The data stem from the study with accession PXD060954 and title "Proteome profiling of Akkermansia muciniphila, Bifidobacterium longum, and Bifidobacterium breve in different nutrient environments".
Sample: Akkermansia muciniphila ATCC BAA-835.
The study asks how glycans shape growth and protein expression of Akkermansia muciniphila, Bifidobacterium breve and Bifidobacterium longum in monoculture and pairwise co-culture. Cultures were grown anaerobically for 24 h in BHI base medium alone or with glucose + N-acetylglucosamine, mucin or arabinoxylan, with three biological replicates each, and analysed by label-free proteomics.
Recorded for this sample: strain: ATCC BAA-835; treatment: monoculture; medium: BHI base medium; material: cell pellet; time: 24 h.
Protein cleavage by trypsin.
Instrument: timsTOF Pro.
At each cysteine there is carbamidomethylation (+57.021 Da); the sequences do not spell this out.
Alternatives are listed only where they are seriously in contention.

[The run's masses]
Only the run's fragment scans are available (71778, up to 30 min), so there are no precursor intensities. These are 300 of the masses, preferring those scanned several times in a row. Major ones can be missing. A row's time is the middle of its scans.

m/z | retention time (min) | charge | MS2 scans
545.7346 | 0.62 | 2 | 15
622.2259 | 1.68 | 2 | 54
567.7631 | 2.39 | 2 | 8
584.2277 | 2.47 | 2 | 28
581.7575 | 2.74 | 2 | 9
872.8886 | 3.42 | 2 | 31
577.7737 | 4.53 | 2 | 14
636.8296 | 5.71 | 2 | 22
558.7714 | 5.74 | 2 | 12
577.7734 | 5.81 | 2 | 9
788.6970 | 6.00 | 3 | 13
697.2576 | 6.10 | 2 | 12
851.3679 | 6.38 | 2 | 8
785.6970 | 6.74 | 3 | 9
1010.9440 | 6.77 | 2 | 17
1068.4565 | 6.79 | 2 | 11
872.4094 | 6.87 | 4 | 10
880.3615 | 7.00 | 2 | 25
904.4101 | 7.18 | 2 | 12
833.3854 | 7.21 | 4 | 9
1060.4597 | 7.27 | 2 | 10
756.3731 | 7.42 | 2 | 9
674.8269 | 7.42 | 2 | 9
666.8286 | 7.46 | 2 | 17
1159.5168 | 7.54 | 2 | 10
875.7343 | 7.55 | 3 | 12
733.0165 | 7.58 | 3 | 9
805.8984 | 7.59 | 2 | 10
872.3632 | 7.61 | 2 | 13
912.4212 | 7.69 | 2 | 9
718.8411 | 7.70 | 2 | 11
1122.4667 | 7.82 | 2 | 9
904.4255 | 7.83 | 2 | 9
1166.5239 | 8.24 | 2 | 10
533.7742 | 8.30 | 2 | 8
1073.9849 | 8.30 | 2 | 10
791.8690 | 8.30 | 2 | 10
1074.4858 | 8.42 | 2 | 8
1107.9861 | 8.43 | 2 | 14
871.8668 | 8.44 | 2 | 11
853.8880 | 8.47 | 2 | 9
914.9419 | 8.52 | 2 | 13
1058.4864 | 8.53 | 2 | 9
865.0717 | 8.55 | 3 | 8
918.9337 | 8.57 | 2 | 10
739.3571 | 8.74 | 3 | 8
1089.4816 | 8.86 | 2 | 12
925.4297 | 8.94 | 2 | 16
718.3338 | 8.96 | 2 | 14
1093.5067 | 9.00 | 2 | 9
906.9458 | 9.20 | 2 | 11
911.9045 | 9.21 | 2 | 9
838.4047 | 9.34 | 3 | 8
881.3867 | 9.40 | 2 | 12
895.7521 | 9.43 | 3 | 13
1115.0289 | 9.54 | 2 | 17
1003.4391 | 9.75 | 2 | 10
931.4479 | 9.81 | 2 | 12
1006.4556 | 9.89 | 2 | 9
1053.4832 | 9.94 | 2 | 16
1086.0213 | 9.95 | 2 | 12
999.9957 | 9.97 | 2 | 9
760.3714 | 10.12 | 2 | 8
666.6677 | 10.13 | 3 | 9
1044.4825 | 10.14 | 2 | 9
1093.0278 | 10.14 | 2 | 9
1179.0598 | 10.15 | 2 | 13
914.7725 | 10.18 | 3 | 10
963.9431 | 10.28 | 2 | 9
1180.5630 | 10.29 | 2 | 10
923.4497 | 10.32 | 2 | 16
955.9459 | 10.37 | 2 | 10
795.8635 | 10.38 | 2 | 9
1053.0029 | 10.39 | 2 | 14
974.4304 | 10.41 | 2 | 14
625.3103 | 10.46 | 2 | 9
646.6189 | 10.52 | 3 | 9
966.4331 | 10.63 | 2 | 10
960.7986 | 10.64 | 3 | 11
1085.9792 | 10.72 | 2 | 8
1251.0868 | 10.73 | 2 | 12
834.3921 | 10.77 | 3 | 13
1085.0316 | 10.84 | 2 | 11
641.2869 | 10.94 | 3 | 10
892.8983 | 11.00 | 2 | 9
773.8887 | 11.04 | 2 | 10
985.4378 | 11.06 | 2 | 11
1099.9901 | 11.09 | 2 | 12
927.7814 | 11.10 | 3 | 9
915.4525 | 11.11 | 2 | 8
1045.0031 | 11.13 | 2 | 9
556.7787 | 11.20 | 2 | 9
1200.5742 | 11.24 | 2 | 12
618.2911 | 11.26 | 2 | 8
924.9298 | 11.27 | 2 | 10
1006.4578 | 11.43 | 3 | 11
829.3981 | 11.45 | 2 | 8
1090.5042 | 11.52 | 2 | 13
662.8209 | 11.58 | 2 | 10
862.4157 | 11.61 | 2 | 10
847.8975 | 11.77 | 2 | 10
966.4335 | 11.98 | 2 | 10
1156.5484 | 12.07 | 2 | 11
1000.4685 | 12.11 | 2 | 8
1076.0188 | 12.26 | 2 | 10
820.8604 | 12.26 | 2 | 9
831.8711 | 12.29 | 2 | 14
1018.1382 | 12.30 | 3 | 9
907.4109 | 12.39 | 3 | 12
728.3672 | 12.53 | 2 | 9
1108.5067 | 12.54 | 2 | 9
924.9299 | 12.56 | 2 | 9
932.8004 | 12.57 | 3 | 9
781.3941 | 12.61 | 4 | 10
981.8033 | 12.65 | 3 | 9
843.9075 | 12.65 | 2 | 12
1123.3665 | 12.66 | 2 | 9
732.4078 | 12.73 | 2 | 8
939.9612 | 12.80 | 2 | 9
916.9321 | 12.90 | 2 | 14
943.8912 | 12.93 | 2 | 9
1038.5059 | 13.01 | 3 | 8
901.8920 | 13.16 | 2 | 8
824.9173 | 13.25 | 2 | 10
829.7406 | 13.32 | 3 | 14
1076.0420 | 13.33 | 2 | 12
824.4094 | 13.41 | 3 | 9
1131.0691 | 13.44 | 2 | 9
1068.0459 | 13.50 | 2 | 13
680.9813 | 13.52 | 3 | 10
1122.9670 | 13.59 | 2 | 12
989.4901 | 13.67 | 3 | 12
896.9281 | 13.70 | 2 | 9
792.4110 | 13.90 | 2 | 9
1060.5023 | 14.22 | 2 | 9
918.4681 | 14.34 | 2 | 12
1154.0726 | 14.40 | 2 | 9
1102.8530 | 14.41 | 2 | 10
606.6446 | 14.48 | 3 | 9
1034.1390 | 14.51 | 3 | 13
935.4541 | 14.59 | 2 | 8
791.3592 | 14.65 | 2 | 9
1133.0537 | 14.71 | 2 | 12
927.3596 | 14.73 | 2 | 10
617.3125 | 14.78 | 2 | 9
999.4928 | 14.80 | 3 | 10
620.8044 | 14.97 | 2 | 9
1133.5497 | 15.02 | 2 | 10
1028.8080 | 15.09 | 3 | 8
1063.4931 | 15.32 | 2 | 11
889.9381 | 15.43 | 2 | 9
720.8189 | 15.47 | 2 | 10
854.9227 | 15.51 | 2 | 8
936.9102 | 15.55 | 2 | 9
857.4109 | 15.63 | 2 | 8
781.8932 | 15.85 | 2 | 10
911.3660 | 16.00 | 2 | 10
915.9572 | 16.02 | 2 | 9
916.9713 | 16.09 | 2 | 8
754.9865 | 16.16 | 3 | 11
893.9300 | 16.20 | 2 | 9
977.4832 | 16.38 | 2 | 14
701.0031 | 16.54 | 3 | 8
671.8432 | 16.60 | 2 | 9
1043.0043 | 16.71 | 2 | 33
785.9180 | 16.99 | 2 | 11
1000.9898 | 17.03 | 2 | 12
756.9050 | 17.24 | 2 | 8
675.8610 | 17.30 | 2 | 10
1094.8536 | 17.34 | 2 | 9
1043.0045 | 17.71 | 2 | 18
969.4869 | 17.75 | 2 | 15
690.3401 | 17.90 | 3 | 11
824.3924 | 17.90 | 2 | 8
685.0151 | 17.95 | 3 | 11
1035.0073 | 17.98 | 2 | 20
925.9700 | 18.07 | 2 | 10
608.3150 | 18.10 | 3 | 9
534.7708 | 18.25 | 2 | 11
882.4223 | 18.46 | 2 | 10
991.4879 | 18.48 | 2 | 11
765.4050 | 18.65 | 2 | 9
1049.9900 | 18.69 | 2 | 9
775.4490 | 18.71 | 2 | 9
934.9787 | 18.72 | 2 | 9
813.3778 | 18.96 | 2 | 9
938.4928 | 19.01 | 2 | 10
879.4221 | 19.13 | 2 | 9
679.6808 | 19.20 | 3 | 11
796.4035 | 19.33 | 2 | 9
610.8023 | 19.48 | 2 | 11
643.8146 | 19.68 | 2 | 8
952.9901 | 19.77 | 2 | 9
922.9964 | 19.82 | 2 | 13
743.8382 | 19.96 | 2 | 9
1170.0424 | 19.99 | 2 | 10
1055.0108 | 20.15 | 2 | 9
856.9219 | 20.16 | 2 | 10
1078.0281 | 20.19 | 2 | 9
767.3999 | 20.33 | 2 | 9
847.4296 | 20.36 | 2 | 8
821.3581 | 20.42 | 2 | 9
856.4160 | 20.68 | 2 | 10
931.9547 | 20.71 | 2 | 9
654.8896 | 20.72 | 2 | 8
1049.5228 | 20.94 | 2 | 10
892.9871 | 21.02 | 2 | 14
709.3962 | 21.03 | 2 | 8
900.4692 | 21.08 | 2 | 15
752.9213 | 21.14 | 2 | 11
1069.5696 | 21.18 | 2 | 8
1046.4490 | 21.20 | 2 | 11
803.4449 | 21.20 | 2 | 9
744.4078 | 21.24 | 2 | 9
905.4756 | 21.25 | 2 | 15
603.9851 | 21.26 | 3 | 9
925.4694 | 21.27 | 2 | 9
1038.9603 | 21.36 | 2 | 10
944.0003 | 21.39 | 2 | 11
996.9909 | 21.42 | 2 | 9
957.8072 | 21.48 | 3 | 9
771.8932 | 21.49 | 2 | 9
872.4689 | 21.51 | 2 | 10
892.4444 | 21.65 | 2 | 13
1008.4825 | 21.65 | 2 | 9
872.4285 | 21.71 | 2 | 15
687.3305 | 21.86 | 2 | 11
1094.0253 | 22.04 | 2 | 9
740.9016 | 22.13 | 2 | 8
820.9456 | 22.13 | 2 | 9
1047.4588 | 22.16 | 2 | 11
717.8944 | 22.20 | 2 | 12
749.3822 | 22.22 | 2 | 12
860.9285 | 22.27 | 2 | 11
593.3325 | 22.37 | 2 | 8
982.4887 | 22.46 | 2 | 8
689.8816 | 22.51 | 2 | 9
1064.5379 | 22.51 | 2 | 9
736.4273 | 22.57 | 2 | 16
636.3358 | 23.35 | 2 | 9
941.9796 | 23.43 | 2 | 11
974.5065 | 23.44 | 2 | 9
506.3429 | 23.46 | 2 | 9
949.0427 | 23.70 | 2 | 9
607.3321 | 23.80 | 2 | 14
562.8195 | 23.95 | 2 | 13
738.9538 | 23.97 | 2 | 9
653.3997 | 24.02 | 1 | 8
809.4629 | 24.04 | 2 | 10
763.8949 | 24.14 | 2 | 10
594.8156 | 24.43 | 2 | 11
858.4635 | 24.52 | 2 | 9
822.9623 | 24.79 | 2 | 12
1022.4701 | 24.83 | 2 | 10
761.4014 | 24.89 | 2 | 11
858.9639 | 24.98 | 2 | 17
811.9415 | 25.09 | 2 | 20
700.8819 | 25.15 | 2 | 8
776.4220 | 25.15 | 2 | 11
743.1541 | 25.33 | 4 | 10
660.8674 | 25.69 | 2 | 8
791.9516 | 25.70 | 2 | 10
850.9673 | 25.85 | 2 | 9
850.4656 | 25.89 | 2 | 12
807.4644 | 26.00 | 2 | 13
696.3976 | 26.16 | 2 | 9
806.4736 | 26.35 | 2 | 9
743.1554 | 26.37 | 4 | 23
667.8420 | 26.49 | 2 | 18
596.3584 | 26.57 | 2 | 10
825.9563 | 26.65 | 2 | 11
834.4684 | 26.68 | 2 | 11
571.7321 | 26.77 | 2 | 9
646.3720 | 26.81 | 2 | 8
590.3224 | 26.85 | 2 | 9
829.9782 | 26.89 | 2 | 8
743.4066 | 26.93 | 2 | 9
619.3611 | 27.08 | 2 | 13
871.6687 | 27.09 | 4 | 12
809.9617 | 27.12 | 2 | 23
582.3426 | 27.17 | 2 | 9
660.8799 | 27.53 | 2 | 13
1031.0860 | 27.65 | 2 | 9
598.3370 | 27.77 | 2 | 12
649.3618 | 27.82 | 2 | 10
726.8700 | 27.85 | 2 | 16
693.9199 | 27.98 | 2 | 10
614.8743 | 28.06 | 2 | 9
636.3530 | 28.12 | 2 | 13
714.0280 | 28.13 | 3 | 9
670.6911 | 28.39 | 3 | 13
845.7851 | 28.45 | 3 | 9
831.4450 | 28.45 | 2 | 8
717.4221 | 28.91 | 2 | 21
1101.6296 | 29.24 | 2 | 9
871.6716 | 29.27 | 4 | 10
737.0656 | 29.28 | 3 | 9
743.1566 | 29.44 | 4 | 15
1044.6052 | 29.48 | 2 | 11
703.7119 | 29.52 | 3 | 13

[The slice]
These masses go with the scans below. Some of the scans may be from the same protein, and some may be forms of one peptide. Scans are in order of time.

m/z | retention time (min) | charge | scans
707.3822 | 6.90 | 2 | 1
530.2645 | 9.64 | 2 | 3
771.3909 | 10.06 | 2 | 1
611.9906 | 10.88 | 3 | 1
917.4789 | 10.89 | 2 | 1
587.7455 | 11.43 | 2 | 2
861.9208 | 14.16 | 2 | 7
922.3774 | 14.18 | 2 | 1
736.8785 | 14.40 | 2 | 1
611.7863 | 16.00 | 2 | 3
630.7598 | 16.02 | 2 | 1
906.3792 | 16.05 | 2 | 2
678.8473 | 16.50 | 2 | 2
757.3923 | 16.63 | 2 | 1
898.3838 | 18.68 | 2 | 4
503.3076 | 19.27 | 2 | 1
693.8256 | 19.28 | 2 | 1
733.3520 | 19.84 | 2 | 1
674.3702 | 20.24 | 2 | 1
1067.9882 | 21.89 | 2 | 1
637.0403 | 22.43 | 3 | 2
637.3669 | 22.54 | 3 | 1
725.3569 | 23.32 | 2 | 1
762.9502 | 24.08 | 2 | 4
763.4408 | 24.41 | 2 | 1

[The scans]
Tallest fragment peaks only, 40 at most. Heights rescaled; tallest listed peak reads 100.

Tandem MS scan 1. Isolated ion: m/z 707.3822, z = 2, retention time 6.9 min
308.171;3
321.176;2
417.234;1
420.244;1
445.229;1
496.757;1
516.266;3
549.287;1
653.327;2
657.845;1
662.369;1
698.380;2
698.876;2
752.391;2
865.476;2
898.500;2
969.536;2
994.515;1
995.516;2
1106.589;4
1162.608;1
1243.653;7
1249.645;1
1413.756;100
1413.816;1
Candidate peptides: {"VAHHAHVIEVSSK": "99%"}
Assignments: y3 +SSK at 321.176, y4 +V at 420.244, y5 +E at 549.287, y6 +I at 662.369, y8 +HV at 898.500, y9 +A at 969.536, y10 +H at 1106.589, y11 +H at 1243.653, y12 2+ +A at 657.845, b3 +VAH at 308.171, b4 +H at 445.229, b5 +A at 516.266, b6 +H at 653.327, b7 +V at 752.391, b8 +I at 865.476, b9 +E at 994.515, b11-H2O at 1162.608, b12-H2O at 1249.645, a4 at 417.234, prec-H2O 2+ at 698.380, prec-NH3 2+ at 698.876, prec at 1413.756

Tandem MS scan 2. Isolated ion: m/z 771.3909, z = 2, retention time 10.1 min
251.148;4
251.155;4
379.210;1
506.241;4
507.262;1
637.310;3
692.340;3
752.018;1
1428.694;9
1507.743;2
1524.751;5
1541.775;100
Candidate peptides: {"LHQQETLSVTEEK": "99%"}
Assignments: y4 at 506.241, y6 +SV at 692.340, y12 at 1428.694, b2 +LH at 251.148, b4 +QQ at 507.262, y11-H2O 2+ at 637.310, prec at 1541.775

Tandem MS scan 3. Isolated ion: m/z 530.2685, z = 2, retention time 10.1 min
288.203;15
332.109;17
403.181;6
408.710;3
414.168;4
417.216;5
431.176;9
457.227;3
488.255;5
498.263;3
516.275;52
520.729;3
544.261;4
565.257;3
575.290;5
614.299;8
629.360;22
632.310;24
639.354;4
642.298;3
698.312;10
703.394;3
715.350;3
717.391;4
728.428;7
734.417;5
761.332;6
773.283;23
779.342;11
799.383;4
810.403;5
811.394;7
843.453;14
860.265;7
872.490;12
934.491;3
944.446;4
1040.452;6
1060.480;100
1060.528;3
Candidate peptides: {"SEDVIPGSQK": "90%"}
Assignments: y5 at 516.275, y6 +I at 629.360, y7 +V at 728.428, y8 +D at 843.453, b3 +SED at 332.109, b4 +V at 431.176, b5 +I at 544.261, y5-H2O at 498.263, a4 at 403.181, int(EDVI) at 457.227

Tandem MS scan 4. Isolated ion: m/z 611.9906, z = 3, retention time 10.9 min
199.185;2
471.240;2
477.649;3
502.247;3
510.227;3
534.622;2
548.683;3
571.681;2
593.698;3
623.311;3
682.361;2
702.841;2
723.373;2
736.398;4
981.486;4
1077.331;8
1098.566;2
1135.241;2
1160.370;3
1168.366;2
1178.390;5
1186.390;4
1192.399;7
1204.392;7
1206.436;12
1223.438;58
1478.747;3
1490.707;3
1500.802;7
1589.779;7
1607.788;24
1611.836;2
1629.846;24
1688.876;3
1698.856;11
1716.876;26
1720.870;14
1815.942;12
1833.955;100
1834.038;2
Candidate peptides: {"LIEDHKPLEKEPAESV": "99%"}
Assignments: y5 at 502.247, y10 at 1098.566, y12 2+ +HK at 682.361, y13 +D at 1478.747, y14 +E at 1607.788, y15 +I at 1720.870, b4 at 471.240, b6 +HK at 736.398, b13 at 1500.802, b14 +E at 1629.846, b15 +S at 1716.876, y14-H2O at 1589.779, b14-H2O at 1611.836, b15-H2O at 1698.856, a15 at 1688.876, prec at 1833.955, int(EDHK) at 510.227

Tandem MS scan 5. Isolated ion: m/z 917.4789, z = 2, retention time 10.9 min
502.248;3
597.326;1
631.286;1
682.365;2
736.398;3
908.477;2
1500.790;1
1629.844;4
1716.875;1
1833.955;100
The same neutral mass as scan 4, in a different charge state and at about the same time. The peaks in common include that scan's b6, b13, b14, b15, y5 and y12 2+.
Candidate peptides: {"LIEDHKPLEKEPAESV": "90%"}
Assignments: y5 at 502.248, y6 +E at 631.286, y12 2+ at 682.365, b6 at 736.398, b13 at 1500.790, b14 +E at 1629.844, b15 +S at 1716.875, prec-H2O 2+ at 908.477, prec at 1833.955

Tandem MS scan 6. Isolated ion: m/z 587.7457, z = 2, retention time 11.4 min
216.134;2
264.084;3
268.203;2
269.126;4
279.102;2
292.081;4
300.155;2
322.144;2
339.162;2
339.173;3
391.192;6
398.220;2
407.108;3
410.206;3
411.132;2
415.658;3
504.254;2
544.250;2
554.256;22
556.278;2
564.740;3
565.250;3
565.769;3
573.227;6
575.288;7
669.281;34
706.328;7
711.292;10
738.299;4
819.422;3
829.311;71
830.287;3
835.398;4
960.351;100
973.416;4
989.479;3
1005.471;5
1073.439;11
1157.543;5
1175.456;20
Candidate peptides: none found

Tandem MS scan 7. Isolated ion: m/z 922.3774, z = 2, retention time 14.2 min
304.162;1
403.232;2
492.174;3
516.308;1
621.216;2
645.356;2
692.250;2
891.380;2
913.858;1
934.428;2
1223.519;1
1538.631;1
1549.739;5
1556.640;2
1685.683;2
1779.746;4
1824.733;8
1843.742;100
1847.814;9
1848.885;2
Candidate peptides: {"TGEGM[+15.9949]EAW[+31.9898]CEEIVER": "40%"}
Assignments: y2 +ER at 304.162, y3 +V at 403.232, y4 +I at 516.308, y5 +E at 645.356, y7 +CE at 934.428, y9 +AW[+31.9898] at 1223.519, y12 +GM[+15.9949]E at 1556.640, y13 +E at 1685.683, b5 at 492.174, b6 +E at 621.216, b7 +A at 692.250, y12-H2O at 1538.631, prec-NH3 2+ at 913.858, prec at 1843.742

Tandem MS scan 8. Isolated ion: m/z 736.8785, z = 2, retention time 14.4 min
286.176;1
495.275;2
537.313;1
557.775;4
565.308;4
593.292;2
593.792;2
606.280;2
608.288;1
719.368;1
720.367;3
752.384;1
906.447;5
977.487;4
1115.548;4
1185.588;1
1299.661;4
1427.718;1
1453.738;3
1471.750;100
Candidate peptides: no peptide assigned

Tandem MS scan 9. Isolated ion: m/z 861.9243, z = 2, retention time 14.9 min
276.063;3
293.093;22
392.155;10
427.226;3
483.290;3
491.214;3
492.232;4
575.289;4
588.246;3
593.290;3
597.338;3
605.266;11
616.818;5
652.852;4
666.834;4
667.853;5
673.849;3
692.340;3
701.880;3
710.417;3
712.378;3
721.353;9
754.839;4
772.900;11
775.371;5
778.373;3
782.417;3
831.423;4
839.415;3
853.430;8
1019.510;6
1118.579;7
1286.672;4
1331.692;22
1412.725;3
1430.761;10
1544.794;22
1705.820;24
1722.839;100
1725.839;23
Candidate peptides: {"YKETAQGGLAVNVVNC": "99%"}
Assignments: y2 +NC at 293.093, y3 +V at 392.155, y5 +NV at 605.266, y7 +AV at 775.371, b5 at 593.290, b6 +Q at 721.353, b7 +G at 778.373, b10 +GLA at 1019.510, b11 +V at 1118.579, b12 2+ +N at 616.818, b13 +V at 1331.692, b14 +V at 1430.761, b15 +N at 1544.794, b15 2+ at 772.900, y2-NH3 at 276.063, y5-NH3 at 588.246, b5-H2O at 575.289, b14-H2O at 1412.725, prec at 1722.839, int(NVVN) at 427.226

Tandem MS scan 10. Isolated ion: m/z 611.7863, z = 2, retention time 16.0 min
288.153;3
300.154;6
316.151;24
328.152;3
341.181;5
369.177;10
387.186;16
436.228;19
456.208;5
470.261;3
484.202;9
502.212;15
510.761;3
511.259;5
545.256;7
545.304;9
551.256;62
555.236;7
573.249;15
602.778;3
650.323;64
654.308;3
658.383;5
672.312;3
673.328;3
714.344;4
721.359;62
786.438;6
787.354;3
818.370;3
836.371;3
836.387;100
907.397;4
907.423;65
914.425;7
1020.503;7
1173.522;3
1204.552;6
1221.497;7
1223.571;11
Candidate peptides: {"SDLADAVDFNR": "99%"}
Assignments: y3 +FNR at 436.228, y4 +D at 551.256, y5 +V at 650.323, y6 +A at 721.359, y7 +D at 836.387, y8 +A at 907.423, y9 +L at 1020.503, y9 2+ at 510.761, b3 +SDL at 316.151, b4 +A at 387.186, b5 +D at 502.212, b6 +A at 573.249, b7 +V at 672.312, y7-H2O at 818.370, b4-H2O at 369.177, b5-H2O at 484.202, b6-H2O at 555.236, b7-H2O at 654.308, a3 at 288.153, a6 at 545.256, prec-H2O 2+ at 602.778, int(DLA) at 300.154

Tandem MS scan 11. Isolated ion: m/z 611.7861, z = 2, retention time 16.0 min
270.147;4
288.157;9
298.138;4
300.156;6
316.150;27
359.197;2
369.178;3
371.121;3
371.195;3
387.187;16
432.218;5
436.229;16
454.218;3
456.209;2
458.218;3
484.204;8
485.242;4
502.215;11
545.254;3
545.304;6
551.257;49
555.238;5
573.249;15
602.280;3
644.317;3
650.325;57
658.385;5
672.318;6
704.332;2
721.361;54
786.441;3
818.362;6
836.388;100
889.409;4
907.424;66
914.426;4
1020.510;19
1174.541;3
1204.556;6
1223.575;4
Same precursor as scan 10 and at about the same time. The peaks in common include scan 10's b7, y3, y4, y5, y6, y7, y8 and y9.
Candidate peptides: {"SDLADAVDFNR": "99%"}
Assignments: y3 +FNR at 436.229, y4 +D at 551.257, y5 +V at 650.325, y6 +A at 721.361, y7 +D at 836.388, y8 +A at 907.424, y8 2+ at 454.218, y9 +L at 1020.510, b3 +SDL at 316.150, b4 +A at 387.187, b5 +D at 502.215, b6 +A at 573.249, b7 +V at 672.318, y6-NH3 at 704.332, y8-H2O at 889.409, b3-H2O at 298.138, b4-H2O at 369.178, b5-H2O at 484.204, b6-H2O at 555.238, a3 at 288.157, a6 at 545.254, int(DLA) at 300.156, int(LADA) at 371.195

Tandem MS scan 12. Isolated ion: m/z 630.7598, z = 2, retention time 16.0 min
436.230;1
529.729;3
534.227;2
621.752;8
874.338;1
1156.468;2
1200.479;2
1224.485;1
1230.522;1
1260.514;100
Candidate peptides: {"SDLADAVDFNR plus a calcium ion in place of two protons (+37.947 Da), site not determined": "40%"}
Assignments: y3 +FNR at 436.230, y7 at 874.338, y9 2+ +LA at 529.729, y4-NH3 at 534.227, y10-NH3 at 1156.468, prec-H2O 2+ at 621.752, prec at 1260.514

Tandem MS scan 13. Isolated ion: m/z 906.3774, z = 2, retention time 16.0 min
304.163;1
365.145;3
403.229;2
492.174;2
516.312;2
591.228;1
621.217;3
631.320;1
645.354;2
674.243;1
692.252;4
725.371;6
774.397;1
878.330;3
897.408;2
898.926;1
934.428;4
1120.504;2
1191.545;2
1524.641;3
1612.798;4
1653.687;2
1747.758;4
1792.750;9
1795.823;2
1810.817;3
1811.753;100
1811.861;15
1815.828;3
Candidate peptides: {"TGEGM[+15.9949]EAWCEEIVER": "99%"}
Assignments: y2 +ER at 304.163, y3 +V at 403.229, y4 +I at 516.312, y5 +E at 645.354, y6 +E at 774.397, y7 +C at 934.428, y8 +W at 1120.504, y9 +A at 1191.545, y12 +GM[+15.9949]E at 1524.641, y13 +E at 1653.687, b5 at 492.174, b6 +E at 621.217, b7 +A at 692.252, b8 +W at 878.330, b7-H2O at 674.243, prec at 1811.753

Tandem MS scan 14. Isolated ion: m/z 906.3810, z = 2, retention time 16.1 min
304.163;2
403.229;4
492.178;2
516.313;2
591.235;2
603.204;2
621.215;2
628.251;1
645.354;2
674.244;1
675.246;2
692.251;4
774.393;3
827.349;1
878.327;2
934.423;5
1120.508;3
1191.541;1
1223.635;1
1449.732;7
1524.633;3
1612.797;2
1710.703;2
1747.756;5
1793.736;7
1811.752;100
The same precursor as scan 13 and at about the same time. The peaks in common include that scan's y3, y4, y5, y6, y7, y8, y9 and y12.
Candidate peptides: {"TGEGM[+15.9949]EAWCEEIVER": "99%"}
Assignments: y2 +ER at 304.163, y3 +V at 403.229, y4 +I at 516.313, y5 +E at 645.354, y6 +E at 774.393, y7 +C at 934.423, y8 +W at 1120.508, y9 +A at 1191.541, y12 +GM[+15.9949]E at 1524.633, y13 2+ +E at 827.349, y14 +G at 1710.703, b5 at 492.178, b6 +E at 621.215, b7 +A at 692.251, b8 +W at 878.327, b6-H2O at 603.204, b7-CH4SO at 628.251, b7-H2O at 674.244, prec at 1811.752

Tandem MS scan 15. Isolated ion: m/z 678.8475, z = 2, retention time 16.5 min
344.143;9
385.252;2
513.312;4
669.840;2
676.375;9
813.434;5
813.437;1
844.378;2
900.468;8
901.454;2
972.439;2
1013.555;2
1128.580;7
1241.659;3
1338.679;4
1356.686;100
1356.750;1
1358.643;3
Candidate peptides: {"DLDLSHYQPLR": "99%"}
Assignments: y3 +PLR at 385.252, y4 +Q at 513.312, y5 +Y at 676.375, y6 +H at 813.437, y7 +S at 900.468, y8 +L at 1013.555, y9 +D at 1128.580, y10 +L at 1241.659, b3 +DLD at 344.143, b7 at 844.378, b8 +Q at 972.439, prec-H2O 2+ at 669.840, prec at 1356.686

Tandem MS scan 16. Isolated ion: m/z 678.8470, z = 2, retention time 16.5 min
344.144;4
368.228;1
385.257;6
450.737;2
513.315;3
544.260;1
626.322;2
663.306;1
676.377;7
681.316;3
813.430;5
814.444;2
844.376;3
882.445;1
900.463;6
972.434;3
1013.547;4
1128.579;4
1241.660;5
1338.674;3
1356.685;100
The same precursor as scan 15 and at about the same time. The peaks in common include that scan's y3, y4, y5, y6, y7, y8, y9 and y10.
Candidate peptides: {"DLDLSHYQPLR": "99%"}
Assignments: y3 +PLR at 385.257, y4 +Q at 513.315, y5 +Y at 676.377, y6 +H at 813.430, y7 +S at 900.463, y7 2+ at 450.737, y8 +L at 1013.547, y9 +D at 1128.579, y10 +L at 1241.660, b3 +DLD at 344.144, b5 +LS at 544.260, b6 +H at 681.316, b7 +Y at 844.376, b8 +Q at 972.434, y3-NH3 at 368.228, y7-H2O at 882.445, b6-H2O at 663.306, prec at 1356.685

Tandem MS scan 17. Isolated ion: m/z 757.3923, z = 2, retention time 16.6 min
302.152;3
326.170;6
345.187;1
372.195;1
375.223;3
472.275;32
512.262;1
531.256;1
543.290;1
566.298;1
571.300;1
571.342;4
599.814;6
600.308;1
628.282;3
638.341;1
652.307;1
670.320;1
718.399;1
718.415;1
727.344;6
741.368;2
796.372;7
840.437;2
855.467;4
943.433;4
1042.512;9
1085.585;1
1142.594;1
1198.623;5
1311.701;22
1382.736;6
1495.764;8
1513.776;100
Candidate peptides: {"MALGGTGAHFVPLDK": "99%"}
Assignments: y3 +LDK at 375.223, y4 +P at 472.275, y5 +V at 571.342, y6 +F at 718.415, y7 +H at 855.467, y11 2+ at 571.300, y12 +G at 1198.623, y12 2+ at 599.814, y13 +L at 1311.701, y14 +A at 1382.736, b6 at 531.256, b9 +GAH at 796.372, b10 +F at 943.433, b11 +V at 1042.512, prec at 1513.776, int(PLD) at 326.170

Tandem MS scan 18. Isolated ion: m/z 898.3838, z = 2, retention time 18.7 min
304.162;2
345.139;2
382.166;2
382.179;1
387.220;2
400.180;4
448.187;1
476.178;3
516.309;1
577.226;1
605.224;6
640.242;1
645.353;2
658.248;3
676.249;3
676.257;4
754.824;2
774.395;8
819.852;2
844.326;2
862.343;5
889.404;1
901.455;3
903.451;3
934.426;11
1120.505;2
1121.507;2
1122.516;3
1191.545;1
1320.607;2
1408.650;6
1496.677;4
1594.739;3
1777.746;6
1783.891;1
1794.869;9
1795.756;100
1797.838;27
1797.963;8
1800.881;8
Relative to scan 13, the neutral mass is about 15.99 Da lighter. Recurring here: that scan's y2, y4, y5, y6, y7, y8 and y9. Shifted by that mass: that scan's b5 to 476.178, b6 to 605.224, b7 to 676.257, b8 to 862.343.
Candidate peptides: {"TGEGMEAWCEEIVER": "99%"}
Assignments: y2 +ER at 304.162, y4 +IV at 516.309, y5 +E at 645.353, y6 +E at 774.395, y7 +C at 934.426, y8 +W at 1120.505, y9 +A at 1191.545, y12 2+ +GME at 754.824, b4 at 345.139, b5 +M at 476.178, b6 +E at 605.224, b7 +A at 676.257, b8 +W at 862.343, b7-H2O at 658.248, b8-H2O at 844.326, a5 at 448.187, a6 at 577.226, prec at 1795.756, y8 isotope at 1121.507, y8 2nd isotope at 1122.516

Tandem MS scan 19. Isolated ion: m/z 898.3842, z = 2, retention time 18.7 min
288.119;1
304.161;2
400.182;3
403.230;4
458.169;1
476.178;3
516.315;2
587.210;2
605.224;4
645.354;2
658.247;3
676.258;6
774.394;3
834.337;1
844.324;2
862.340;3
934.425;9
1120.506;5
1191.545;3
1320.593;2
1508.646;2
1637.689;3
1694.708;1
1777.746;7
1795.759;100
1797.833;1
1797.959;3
The same precursor as scan 18 and at about the same time. Recurring here: that scan's b8, y2, y4, y5, y6, y7, y8 and y9.
Candidate peptides: {"TGEGMEAWCEEIVER": "99%"}
Assignments: y2 +ER at 304.161, y3 +V at 403.230, y4 +I at 516.315, y5 +E at 645.354, y6 +E at 774.394, y7 +C at 934.425, y8 +W at 1120.506, y9 +A at 1191.545, y10 +E at 1320.593, y12 +GM at 1508.646, y13 +E at 1637.689, y14 +G at 1694.708, b3 +TGE at 288.119, b5 +GM at 476.178, b6 +E at 605.224, b7 +A at 676.258, b8 +W at 862.340, b5-H2O at 458.169, b6-H2O at 587.210, b7-H2O at 658.247, b8-H2O at 844.324, prec at 1795.759

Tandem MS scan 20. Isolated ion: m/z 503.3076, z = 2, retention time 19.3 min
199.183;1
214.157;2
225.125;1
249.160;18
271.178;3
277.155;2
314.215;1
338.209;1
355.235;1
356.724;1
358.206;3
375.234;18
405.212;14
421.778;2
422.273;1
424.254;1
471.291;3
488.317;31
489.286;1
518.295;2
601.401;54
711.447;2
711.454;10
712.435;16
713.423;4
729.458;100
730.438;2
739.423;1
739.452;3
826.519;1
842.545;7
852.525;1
Candidate peptides: {"YIQIISIR": "99%"}
Assignments: y3 +SIR at 375.234, y4 +I at 488.317, y5 +I at 601.401, y6 +Q at 729.458, y7 +I at 842.545, y7 2+ at 421.778, b2 +YI at 277.155, b3 +Q at 405.212, b4 +I at 518.295, y2-NH3 at 271.178, y3-NH3 at 358.206, y4-NH3 at 471.291, y6-H2O at 711.454, y6-NH3 at 712.435, y6-NH3 2+ at 356.724, a2 at 249.160, int(IQI) at 355.235

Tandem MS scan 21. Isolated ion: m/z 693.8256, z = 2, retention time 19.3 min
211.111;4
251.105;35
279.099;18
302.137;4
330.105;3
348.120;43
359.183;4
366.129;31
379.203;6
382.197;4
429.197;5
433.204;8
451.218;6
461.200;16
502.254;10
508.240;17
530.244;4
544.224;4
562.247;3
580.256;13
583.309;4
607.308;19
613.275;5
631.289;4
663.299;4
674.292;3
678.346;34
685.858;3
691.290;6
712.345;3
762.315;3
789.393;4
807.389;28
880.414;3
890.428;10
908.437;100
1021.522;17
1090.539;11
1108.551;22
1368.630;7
Candidate peptides: none found

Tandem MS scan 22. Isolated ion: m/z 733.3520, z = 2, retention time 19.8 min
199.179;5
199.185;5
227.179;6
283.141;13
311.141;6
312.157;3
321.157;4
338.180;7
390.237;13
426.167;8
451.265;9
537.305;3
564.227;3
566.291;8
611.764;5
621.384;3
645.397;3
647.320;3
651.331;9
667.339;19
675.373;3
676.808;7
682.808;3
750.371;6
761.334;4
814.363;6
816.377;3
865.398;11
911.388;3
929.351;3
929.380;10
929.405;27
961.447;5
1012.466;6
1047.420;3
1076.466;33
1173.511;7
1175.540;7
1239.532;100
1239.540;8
Candidate peptides: {"LIYFDM[+15.9949]TDIYR": "99%"}
Assignments: y2 +YR at 338.180, y3 +I at 451.265, y4 +D at 566.291, y5 +T at 667.339, y7 +DM[+15.9949] at 929.405, y8 +F at 1076.466, y9 +Y at 1239.532, y10 2+ +I at 676.808, b3 +LIY at 390.237, b4 +F at 537.305, y2-NH3 at 321.157, y6-CH4SO at 750.371, y7-CH4SO at 865.398, y7-H2O at 911.388, y8-CH4SO at 1012.466, y9-CH4SO at 1175.540, a2 at 199.179, int(YFD) at 426.167

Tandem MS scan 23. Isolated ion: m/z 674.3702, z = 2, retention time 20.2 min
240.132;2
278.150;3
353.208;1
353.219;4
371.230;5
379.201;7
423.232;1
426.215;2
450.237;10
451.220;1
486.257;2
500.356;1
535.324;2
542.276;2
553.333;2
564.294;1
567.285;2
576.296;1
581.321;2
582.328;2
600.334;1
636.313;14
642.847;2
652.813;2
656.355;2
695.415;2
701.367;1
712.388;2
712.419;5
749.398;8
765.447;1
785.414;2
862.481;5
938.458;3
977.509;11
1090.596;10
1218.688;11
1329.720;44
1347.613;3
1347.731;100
Candidate peptides: {"EKLDLIWATMK": "99%"}
Assignments: y2 +MK at 278.150, y3 +T at 379.201, y4 +A at 450.237, y5 +W at 636.313, y6 +I at 749.398, y7 +L at 862.481, y8 +D at 977.509, y9 +L at 1090.596, y10 +K at 1218.688, b3 +EKL at 371.230, b4 +D at 486.257, b6 +LI at 712.419, y7-NH3 2+ at 423.232, b2-H2O at 240.132, b3-H2O at 353.219, b5-H2O at 581.321, prec at 1347.731

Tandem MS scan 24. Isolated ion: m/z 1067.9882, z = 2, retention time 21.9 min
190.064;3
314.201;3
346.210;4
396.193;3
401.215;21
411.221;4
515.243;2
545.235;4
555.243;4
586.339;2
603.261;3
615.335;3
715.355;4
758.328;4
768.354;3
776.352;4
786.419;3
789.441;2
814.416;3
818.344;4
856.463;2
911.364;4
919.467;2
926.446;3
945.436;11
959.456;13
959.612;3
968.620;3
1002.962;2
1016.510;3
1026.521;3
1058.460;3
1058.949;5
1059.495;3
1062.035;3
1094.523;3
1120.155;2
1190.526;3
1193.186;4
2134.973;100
Candidate peptides: {"GCPLSSIVMANECAMLPER": "90%"}
Assignments: y3 +PER at 401.215, y10 at 1190.526, y17 2+ at 959.456, b7 at 715.355, b8 +V at 814.416, b9 +M at 945.436, b10 +A at 1016.510, a2 at 190.064, a8 at 786.419, prec-NH3 2+ at 1059.495, prec at 2134.973

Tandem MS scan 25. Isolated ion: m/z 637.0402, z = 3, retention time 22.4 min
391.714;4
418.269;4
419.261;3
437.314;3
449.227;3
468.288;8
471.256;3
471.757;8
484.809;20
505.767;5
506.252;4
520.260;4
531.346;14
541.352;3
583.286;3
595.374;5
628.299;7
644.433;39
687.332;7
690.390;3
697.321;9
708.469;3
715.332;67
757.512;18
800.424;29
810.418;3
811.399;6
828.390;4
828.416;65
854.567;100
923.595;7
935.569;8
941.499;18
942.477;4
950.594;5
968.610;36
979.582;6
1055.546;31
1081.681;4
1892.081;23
Candidate peptides: {"IDRENSIINPIILTGIK": "99%"}
Assignments: y4 at 418.269, y5 +L at 531.346, y6 +I at 644.433, y7 +I at 757.512, y8 +P at 854.567, y9 +N at 968.610, y9 2+ at 484.809, y10 +I at 1081.681, y10 2+ at 541.352, b5 at 628.299, b6 +S at 715.332, b7 +I at 828.416, b8 +I at 941.499, b8 2+ at 471.256, b9 +N at 1055.546, y9-H2O at 950.594, b6-H2O at 697.321, b7-H2O at 810.418, b7-NH3 at 811.399, a7 at 800.424

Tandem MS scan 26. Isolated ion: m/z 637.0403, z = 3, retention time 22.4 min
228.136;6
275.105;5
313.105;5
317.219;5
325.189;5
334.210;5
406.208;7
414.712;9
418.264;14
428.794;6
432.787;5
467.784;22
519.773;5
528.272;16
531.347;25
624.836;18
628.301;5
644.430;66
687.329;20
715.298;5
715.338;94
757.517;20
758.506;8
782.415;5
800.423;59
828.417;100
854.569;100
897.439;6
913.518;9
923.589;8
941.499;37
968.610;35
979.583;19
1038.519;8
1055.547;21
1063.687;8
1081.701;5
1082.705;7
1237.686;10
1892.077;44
Same precursor as scan 25 and at about the same time. The peaks in common include scan 25's b9, y4, y5, y6, y7, y8, y9 and y10.
Candidate peptides: {"IDRENSIINPIILTGIK": "99%"}
Assignments: y3 +GIK at 317.219, y4 +T at 418.264, y5 +L at 531.347, y6 +I at 644.430, y7 +I at 757.517, y8 +P at 854.569, y9 +N at 968.610, y10 +I at 1081.701, b5 at 628.301, b6 +S at 715.338, b7 +I at 828.417, b7 2+ at 414.712, b8 +I at 941.499, b9 +N at 1055.547, b9 2+ at 528.272, y10-H2O at 1063.687, b9-NH3 at 1038.519, b11-NH3 2+ at 624.836, a7 at 800.423

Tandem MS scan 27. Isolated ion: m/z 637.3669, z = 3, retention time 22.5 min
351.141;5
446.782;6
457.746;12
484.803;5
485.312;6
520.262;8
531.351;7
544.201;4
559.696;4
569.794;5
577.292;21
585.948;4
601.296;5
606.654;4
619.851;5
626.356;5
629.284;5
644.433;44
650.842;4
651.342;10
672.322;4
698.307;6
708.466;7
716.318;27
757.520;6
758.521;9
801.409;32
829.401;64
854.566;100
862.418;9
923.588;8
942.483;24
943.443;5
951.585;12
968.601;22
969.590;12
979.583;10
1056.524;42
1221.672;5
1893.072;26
Compared with scan 26, the neutral mass is about 0.98 Da heavier. The peaks in common include scan 26's y5, y6, y7, y8 and y9. Shifted by that mass: that scan's b5 to 629.284, b6 to 716.318, b7 to 829.401, b8 to 942.483, b9 to 1056.524.
Candidate peptides: {"IDREN[+0.9840]SIINPIILTGIK": "95%"}
Assignments: y5 at 531.351, y6 +I at 644.433, y7 +I at 757.520, y8 +P at 854.566, y9 +N at 968.601, y9 2+ at 484.803, b5 at 629.284, b6 +S at 716.318, b7 +I at 829.401, b8 +I at 942.483, b9 +N at 1056.524, b10 2+ +P at 577.292, y9-NH3 at 951.585, b6-H2O at 698.307, a7 at 801.409

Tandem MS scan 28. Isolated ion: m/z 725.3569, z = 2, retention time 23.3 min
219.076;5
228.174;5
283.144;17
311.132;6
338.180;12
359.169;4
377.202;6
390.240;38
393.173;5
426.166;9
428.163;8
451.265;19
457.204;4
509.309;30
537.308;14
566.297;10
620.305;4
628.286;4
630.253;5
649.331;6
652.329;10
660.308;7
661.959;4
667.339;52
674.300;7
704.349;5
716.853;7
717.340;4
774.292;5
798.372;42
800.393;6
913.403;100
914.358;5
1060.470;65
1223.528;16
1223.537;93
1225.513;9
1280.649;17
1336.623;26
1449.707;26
Compared with scan 22, this peptide measures about 15.99 Da lighter. The peaks in common include scan 22's b3, b4, y2, y3, y4 and y5. Moved by the same mass: that scan's y7 to 913.403, y8 to 1060.470, y9 to 1223.537.
Candidate peptides: {"LIYFDMTDIYR": "99%"}
Assignments: y2 +YR at 338.180, y3 +I at 451.265, y4 +D at 566.297, y5 +T at 667.339, y6 +M at 798.372, y7 +D at 913.403, y7 2+ at 457.204, y8 +F at 1060.470, y9 +Y at 1223.537, y10 +I at 1336.623, b3 +LIY at 390.240, b4 +F at 537.308, b5 +D at 652.329, y5-H2O at 649.331, y10-NH3 2+ at 660.308, a4 at 509.309, prec-NH3 2+ at 716.853, prec at 1449.707, int(YFD) at 426.166

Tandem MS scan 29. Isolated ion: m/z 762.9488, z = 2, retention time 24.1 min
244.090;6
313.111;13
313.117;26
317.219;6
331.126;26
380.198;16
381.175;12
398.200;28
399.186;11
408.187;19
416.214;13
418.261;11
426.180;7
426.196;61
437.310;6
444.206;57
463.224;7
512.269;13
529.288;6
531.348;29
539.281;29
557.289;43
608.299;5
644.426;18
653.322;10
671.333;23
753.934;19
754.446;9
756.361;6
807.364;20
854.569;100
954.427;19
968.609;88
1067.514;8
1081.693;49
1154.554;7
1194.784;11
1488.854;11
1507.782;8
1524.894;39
Relative to scan 25, the neutral mass is about 384.22 Da lighter. The peaks in common include scan 25's y4, y5, y6, y8, y9 and y10. Shifted by that mass: that scan's b5 to 244.090 (b2 here), b7 to 444.206 (b4 here), b8 to 557.289 (b5 here), b9 to 671.333 (b6 here).
Candidate peptides: {"ENSIINPIILTGIK": "99%"}
Assignments: y3 +GIK at 317.219, y4 +T at 418.261, y5 +L at 531.348, y6 +I at 644.426, y8 +PI at 854.569, y9 +N at 968.609, y10 +I at 1081.693, y11 +I at 1194.784, b2 +EN at 244.090, b3 +S at 331.126, b4 +I at 444.206, b5 +I at 557.289, b6 +N at 671.333, b3-H2O at 313.117, b4-H2O at 426.196, b5-H2O at 539.281, b6-H2O at 653.322, a4 at 416.214, prec-H2O 2+ at 753.934, prec-NH3 2+ at 754.446, prec at 1524.894, int(PIIL) at 437.310

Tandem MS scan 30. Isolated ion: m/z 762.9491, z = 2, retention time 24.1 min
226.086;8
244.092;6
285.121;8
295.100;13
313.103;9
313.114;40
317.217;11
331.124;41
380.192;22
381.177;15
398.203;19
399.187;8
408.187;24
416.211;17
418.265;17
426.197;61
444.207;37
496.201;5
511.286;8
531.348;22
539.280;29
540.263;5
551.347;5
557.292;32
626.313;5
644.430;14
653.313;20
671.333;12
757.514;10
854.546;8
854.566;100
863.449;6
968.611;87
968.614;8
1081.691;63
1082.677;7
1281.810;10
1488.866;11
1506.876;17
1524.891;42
The same precursor as scan 29 and at about the same time. Recurring here: that scan's b6, y3, y4, y5, y6, y8, y9 and y10.
Candidate peptides: {"ENSIINPIILTGIK": "99%"}
Assignments: y3 +GIK at 317.217, y4 +T at 418.265, y5 +L at 531.348, y6 +I at 644.430, y7 +I at 757.514, y8 +P at 854.566, y9 +N at 968.614, y10 +I at 1081.691, y12 +SI at 1281.810, b2 +EN at 244.092, b3 +S at 331.124, b4 +I at 444.207, b5 +I at 557.292, b6 +N at 671.333, b3-H2O at 313.114, b4-H2O at 426.197, b5-H2O at 539.280, b5-NH3 at 540.263, a4 at 416.211, prec at 1524.891

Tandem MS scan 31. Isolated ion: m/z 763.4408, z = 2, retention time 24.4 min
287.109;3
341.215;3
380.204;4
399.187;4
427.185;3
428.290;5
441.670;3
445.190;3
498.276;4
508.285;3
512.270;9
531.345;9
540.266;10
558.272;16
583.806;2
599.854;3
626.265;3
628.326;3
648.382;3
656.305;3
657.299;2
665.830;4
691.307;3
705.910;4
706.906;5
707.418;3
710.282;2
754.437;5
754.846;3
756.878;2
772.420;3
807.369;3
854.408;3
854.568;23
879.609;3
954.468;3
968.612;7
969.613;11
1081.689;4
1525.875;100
Relative to scan 30, the neutral mass is about 0.98 Da heavier. Shared peaks include scan 30's y5, y8, y9 and y10. Moved by the same mass: scan 30's b4 to 445.190, b5 to 558.272.
Candidate peptides: {"EN[+0.9840]SIINPIILTGIK": "75%"}
Assignments: y5 at 531.345, y8 +PII at 854.568, y9 +N at 968.612, y10 +I at 1081.689, b4 at 445.190, b5 +I at 558.272, b4-H2O at 427.185, b5-H2O at 540.266, prec-H2O 2+ at 754.437, prec at 1525.875, int(IIN) at 341.215

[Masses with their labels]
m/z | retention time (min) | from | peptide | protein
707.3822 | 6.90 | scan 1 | VAHHAHVIEVSSK | Hydrogenase accessory protein HypB (B2UKU9)
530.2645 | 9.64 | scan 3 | SEDVIPGSQK | Uncharacterized protein (B2UQJ8)
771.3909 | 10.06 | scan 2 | LHQQETLSVTEEK | L-serine dehydratase (B2URK8)
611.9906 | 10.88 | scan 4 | LIEDHKPLEKEPAESV | Uncharacterized protein (B2UQJ8)
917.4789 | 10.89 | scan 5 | LIEDHKPLEKEPAESV | Uncharacterized protein (B2UQJ8)
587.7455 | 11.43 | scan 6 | unknown | -
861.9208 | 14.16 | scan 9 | YKETAQGGLAVNVVNC | L-serine dehydratase (B2URK8)
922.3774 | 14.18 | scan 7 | TGEGM[+15.9949]EAW[+31.9898]CEEIVER (only a guess) | Hydrogenase accessory protein HypB (B2UKU9), if the peptide is right
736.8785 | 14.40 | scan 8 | unknown | -
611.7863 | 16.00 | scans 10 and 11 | SDLADAVDFNR | Hydrogenase accessory protein HypB (B2UKU9)
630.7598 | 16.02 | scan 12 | SDLADAVDFNR, carrying a calcium ion in place of two protons (+37.947 Da) at an undetermined site (only a guess) | Hydrogenase accessory protein HypB (B2UKU9), if the peptide is right
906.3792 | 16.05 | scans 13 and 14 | TGEGM[+15.9949]EAWCEEIVER | Hydrogenase accessory protein HypB (B2UKU9)
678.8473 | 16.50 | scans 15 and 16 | DLDLSHYQPLR | L-serine dehydratase (B2URK8)
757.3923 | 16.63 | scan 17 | MALGGTGAHFVPLDK | L-serine dehydratase (B2URK8)
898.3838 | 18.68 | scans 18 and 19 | TGEGMEAWCEEIVER | Hydrogenase accessory protein HypB (B2UKU9)
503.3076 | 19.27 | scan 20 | YIQIISIR | Uncharacterized protein (B2UQJ8)
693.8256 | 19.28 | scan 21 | unknown | -
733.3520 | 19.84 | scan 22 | LIYFDM[+15.9949]TDIYR | Uncharacterized protein (B2UQJ8)
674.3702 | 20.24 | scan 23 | EKLDLIWATMK | L-serine dehydratase (B2URK8)
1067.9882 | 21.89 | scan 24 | GCPLSSIVMANECAMLPER | L-serine dehydratase (B2URK8)
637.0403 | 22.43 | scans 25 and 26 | IDRENSIINPIILTGIK | Uncharacterized protein (B2UQJ8)
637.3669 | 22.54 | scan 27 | IDREN[+0.9840]SIINPIILTGIK | Uncharacterized protein (B2UQJ8)
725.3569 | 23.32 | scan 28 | LIYFDMTDIYR | Uncharacterized protein (B2UQJ8)
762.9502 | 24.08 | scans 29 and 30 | ENSIINPIILTGIK | Uncharacterized protein (B2UQJ8)
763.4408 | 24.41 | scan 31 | EN[+0.9840]SIINPIILTGIK (uncertain) | Uncharacterized protein (B2UQJ8), if the peptide is right

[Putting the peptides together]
- Scans 1, 10, 11, 13, 14, 18 and 19: 3 peptides of Hydrogenase accessory protein HypB (Amuc_1398, B2UKU9). These scans cover residues 182-192 and 202-229 of its 246 residues. Scans 7 and 12 may belong here too.
- Scans 2, 9, 15, 16, 17, 23 and 24: 6 peptides of L-serine dehydratase (Amuc_1268, B2URK8). These scans cover residues 92-104, 113-123, 189-207, 211-221, 414-428 and 444-459 of its 459 residues.
- Scans 3, 4, 5, 20, 22, 25, 26, 27, 28, 29 and 30: 6 peptides of Uncharacterized protein (Amuc_0900, B2UQJ8). These scans cover residues 26-52, 86-93, 101-111 and 128-143 of its 143 residues. Scan 31 may belong here too.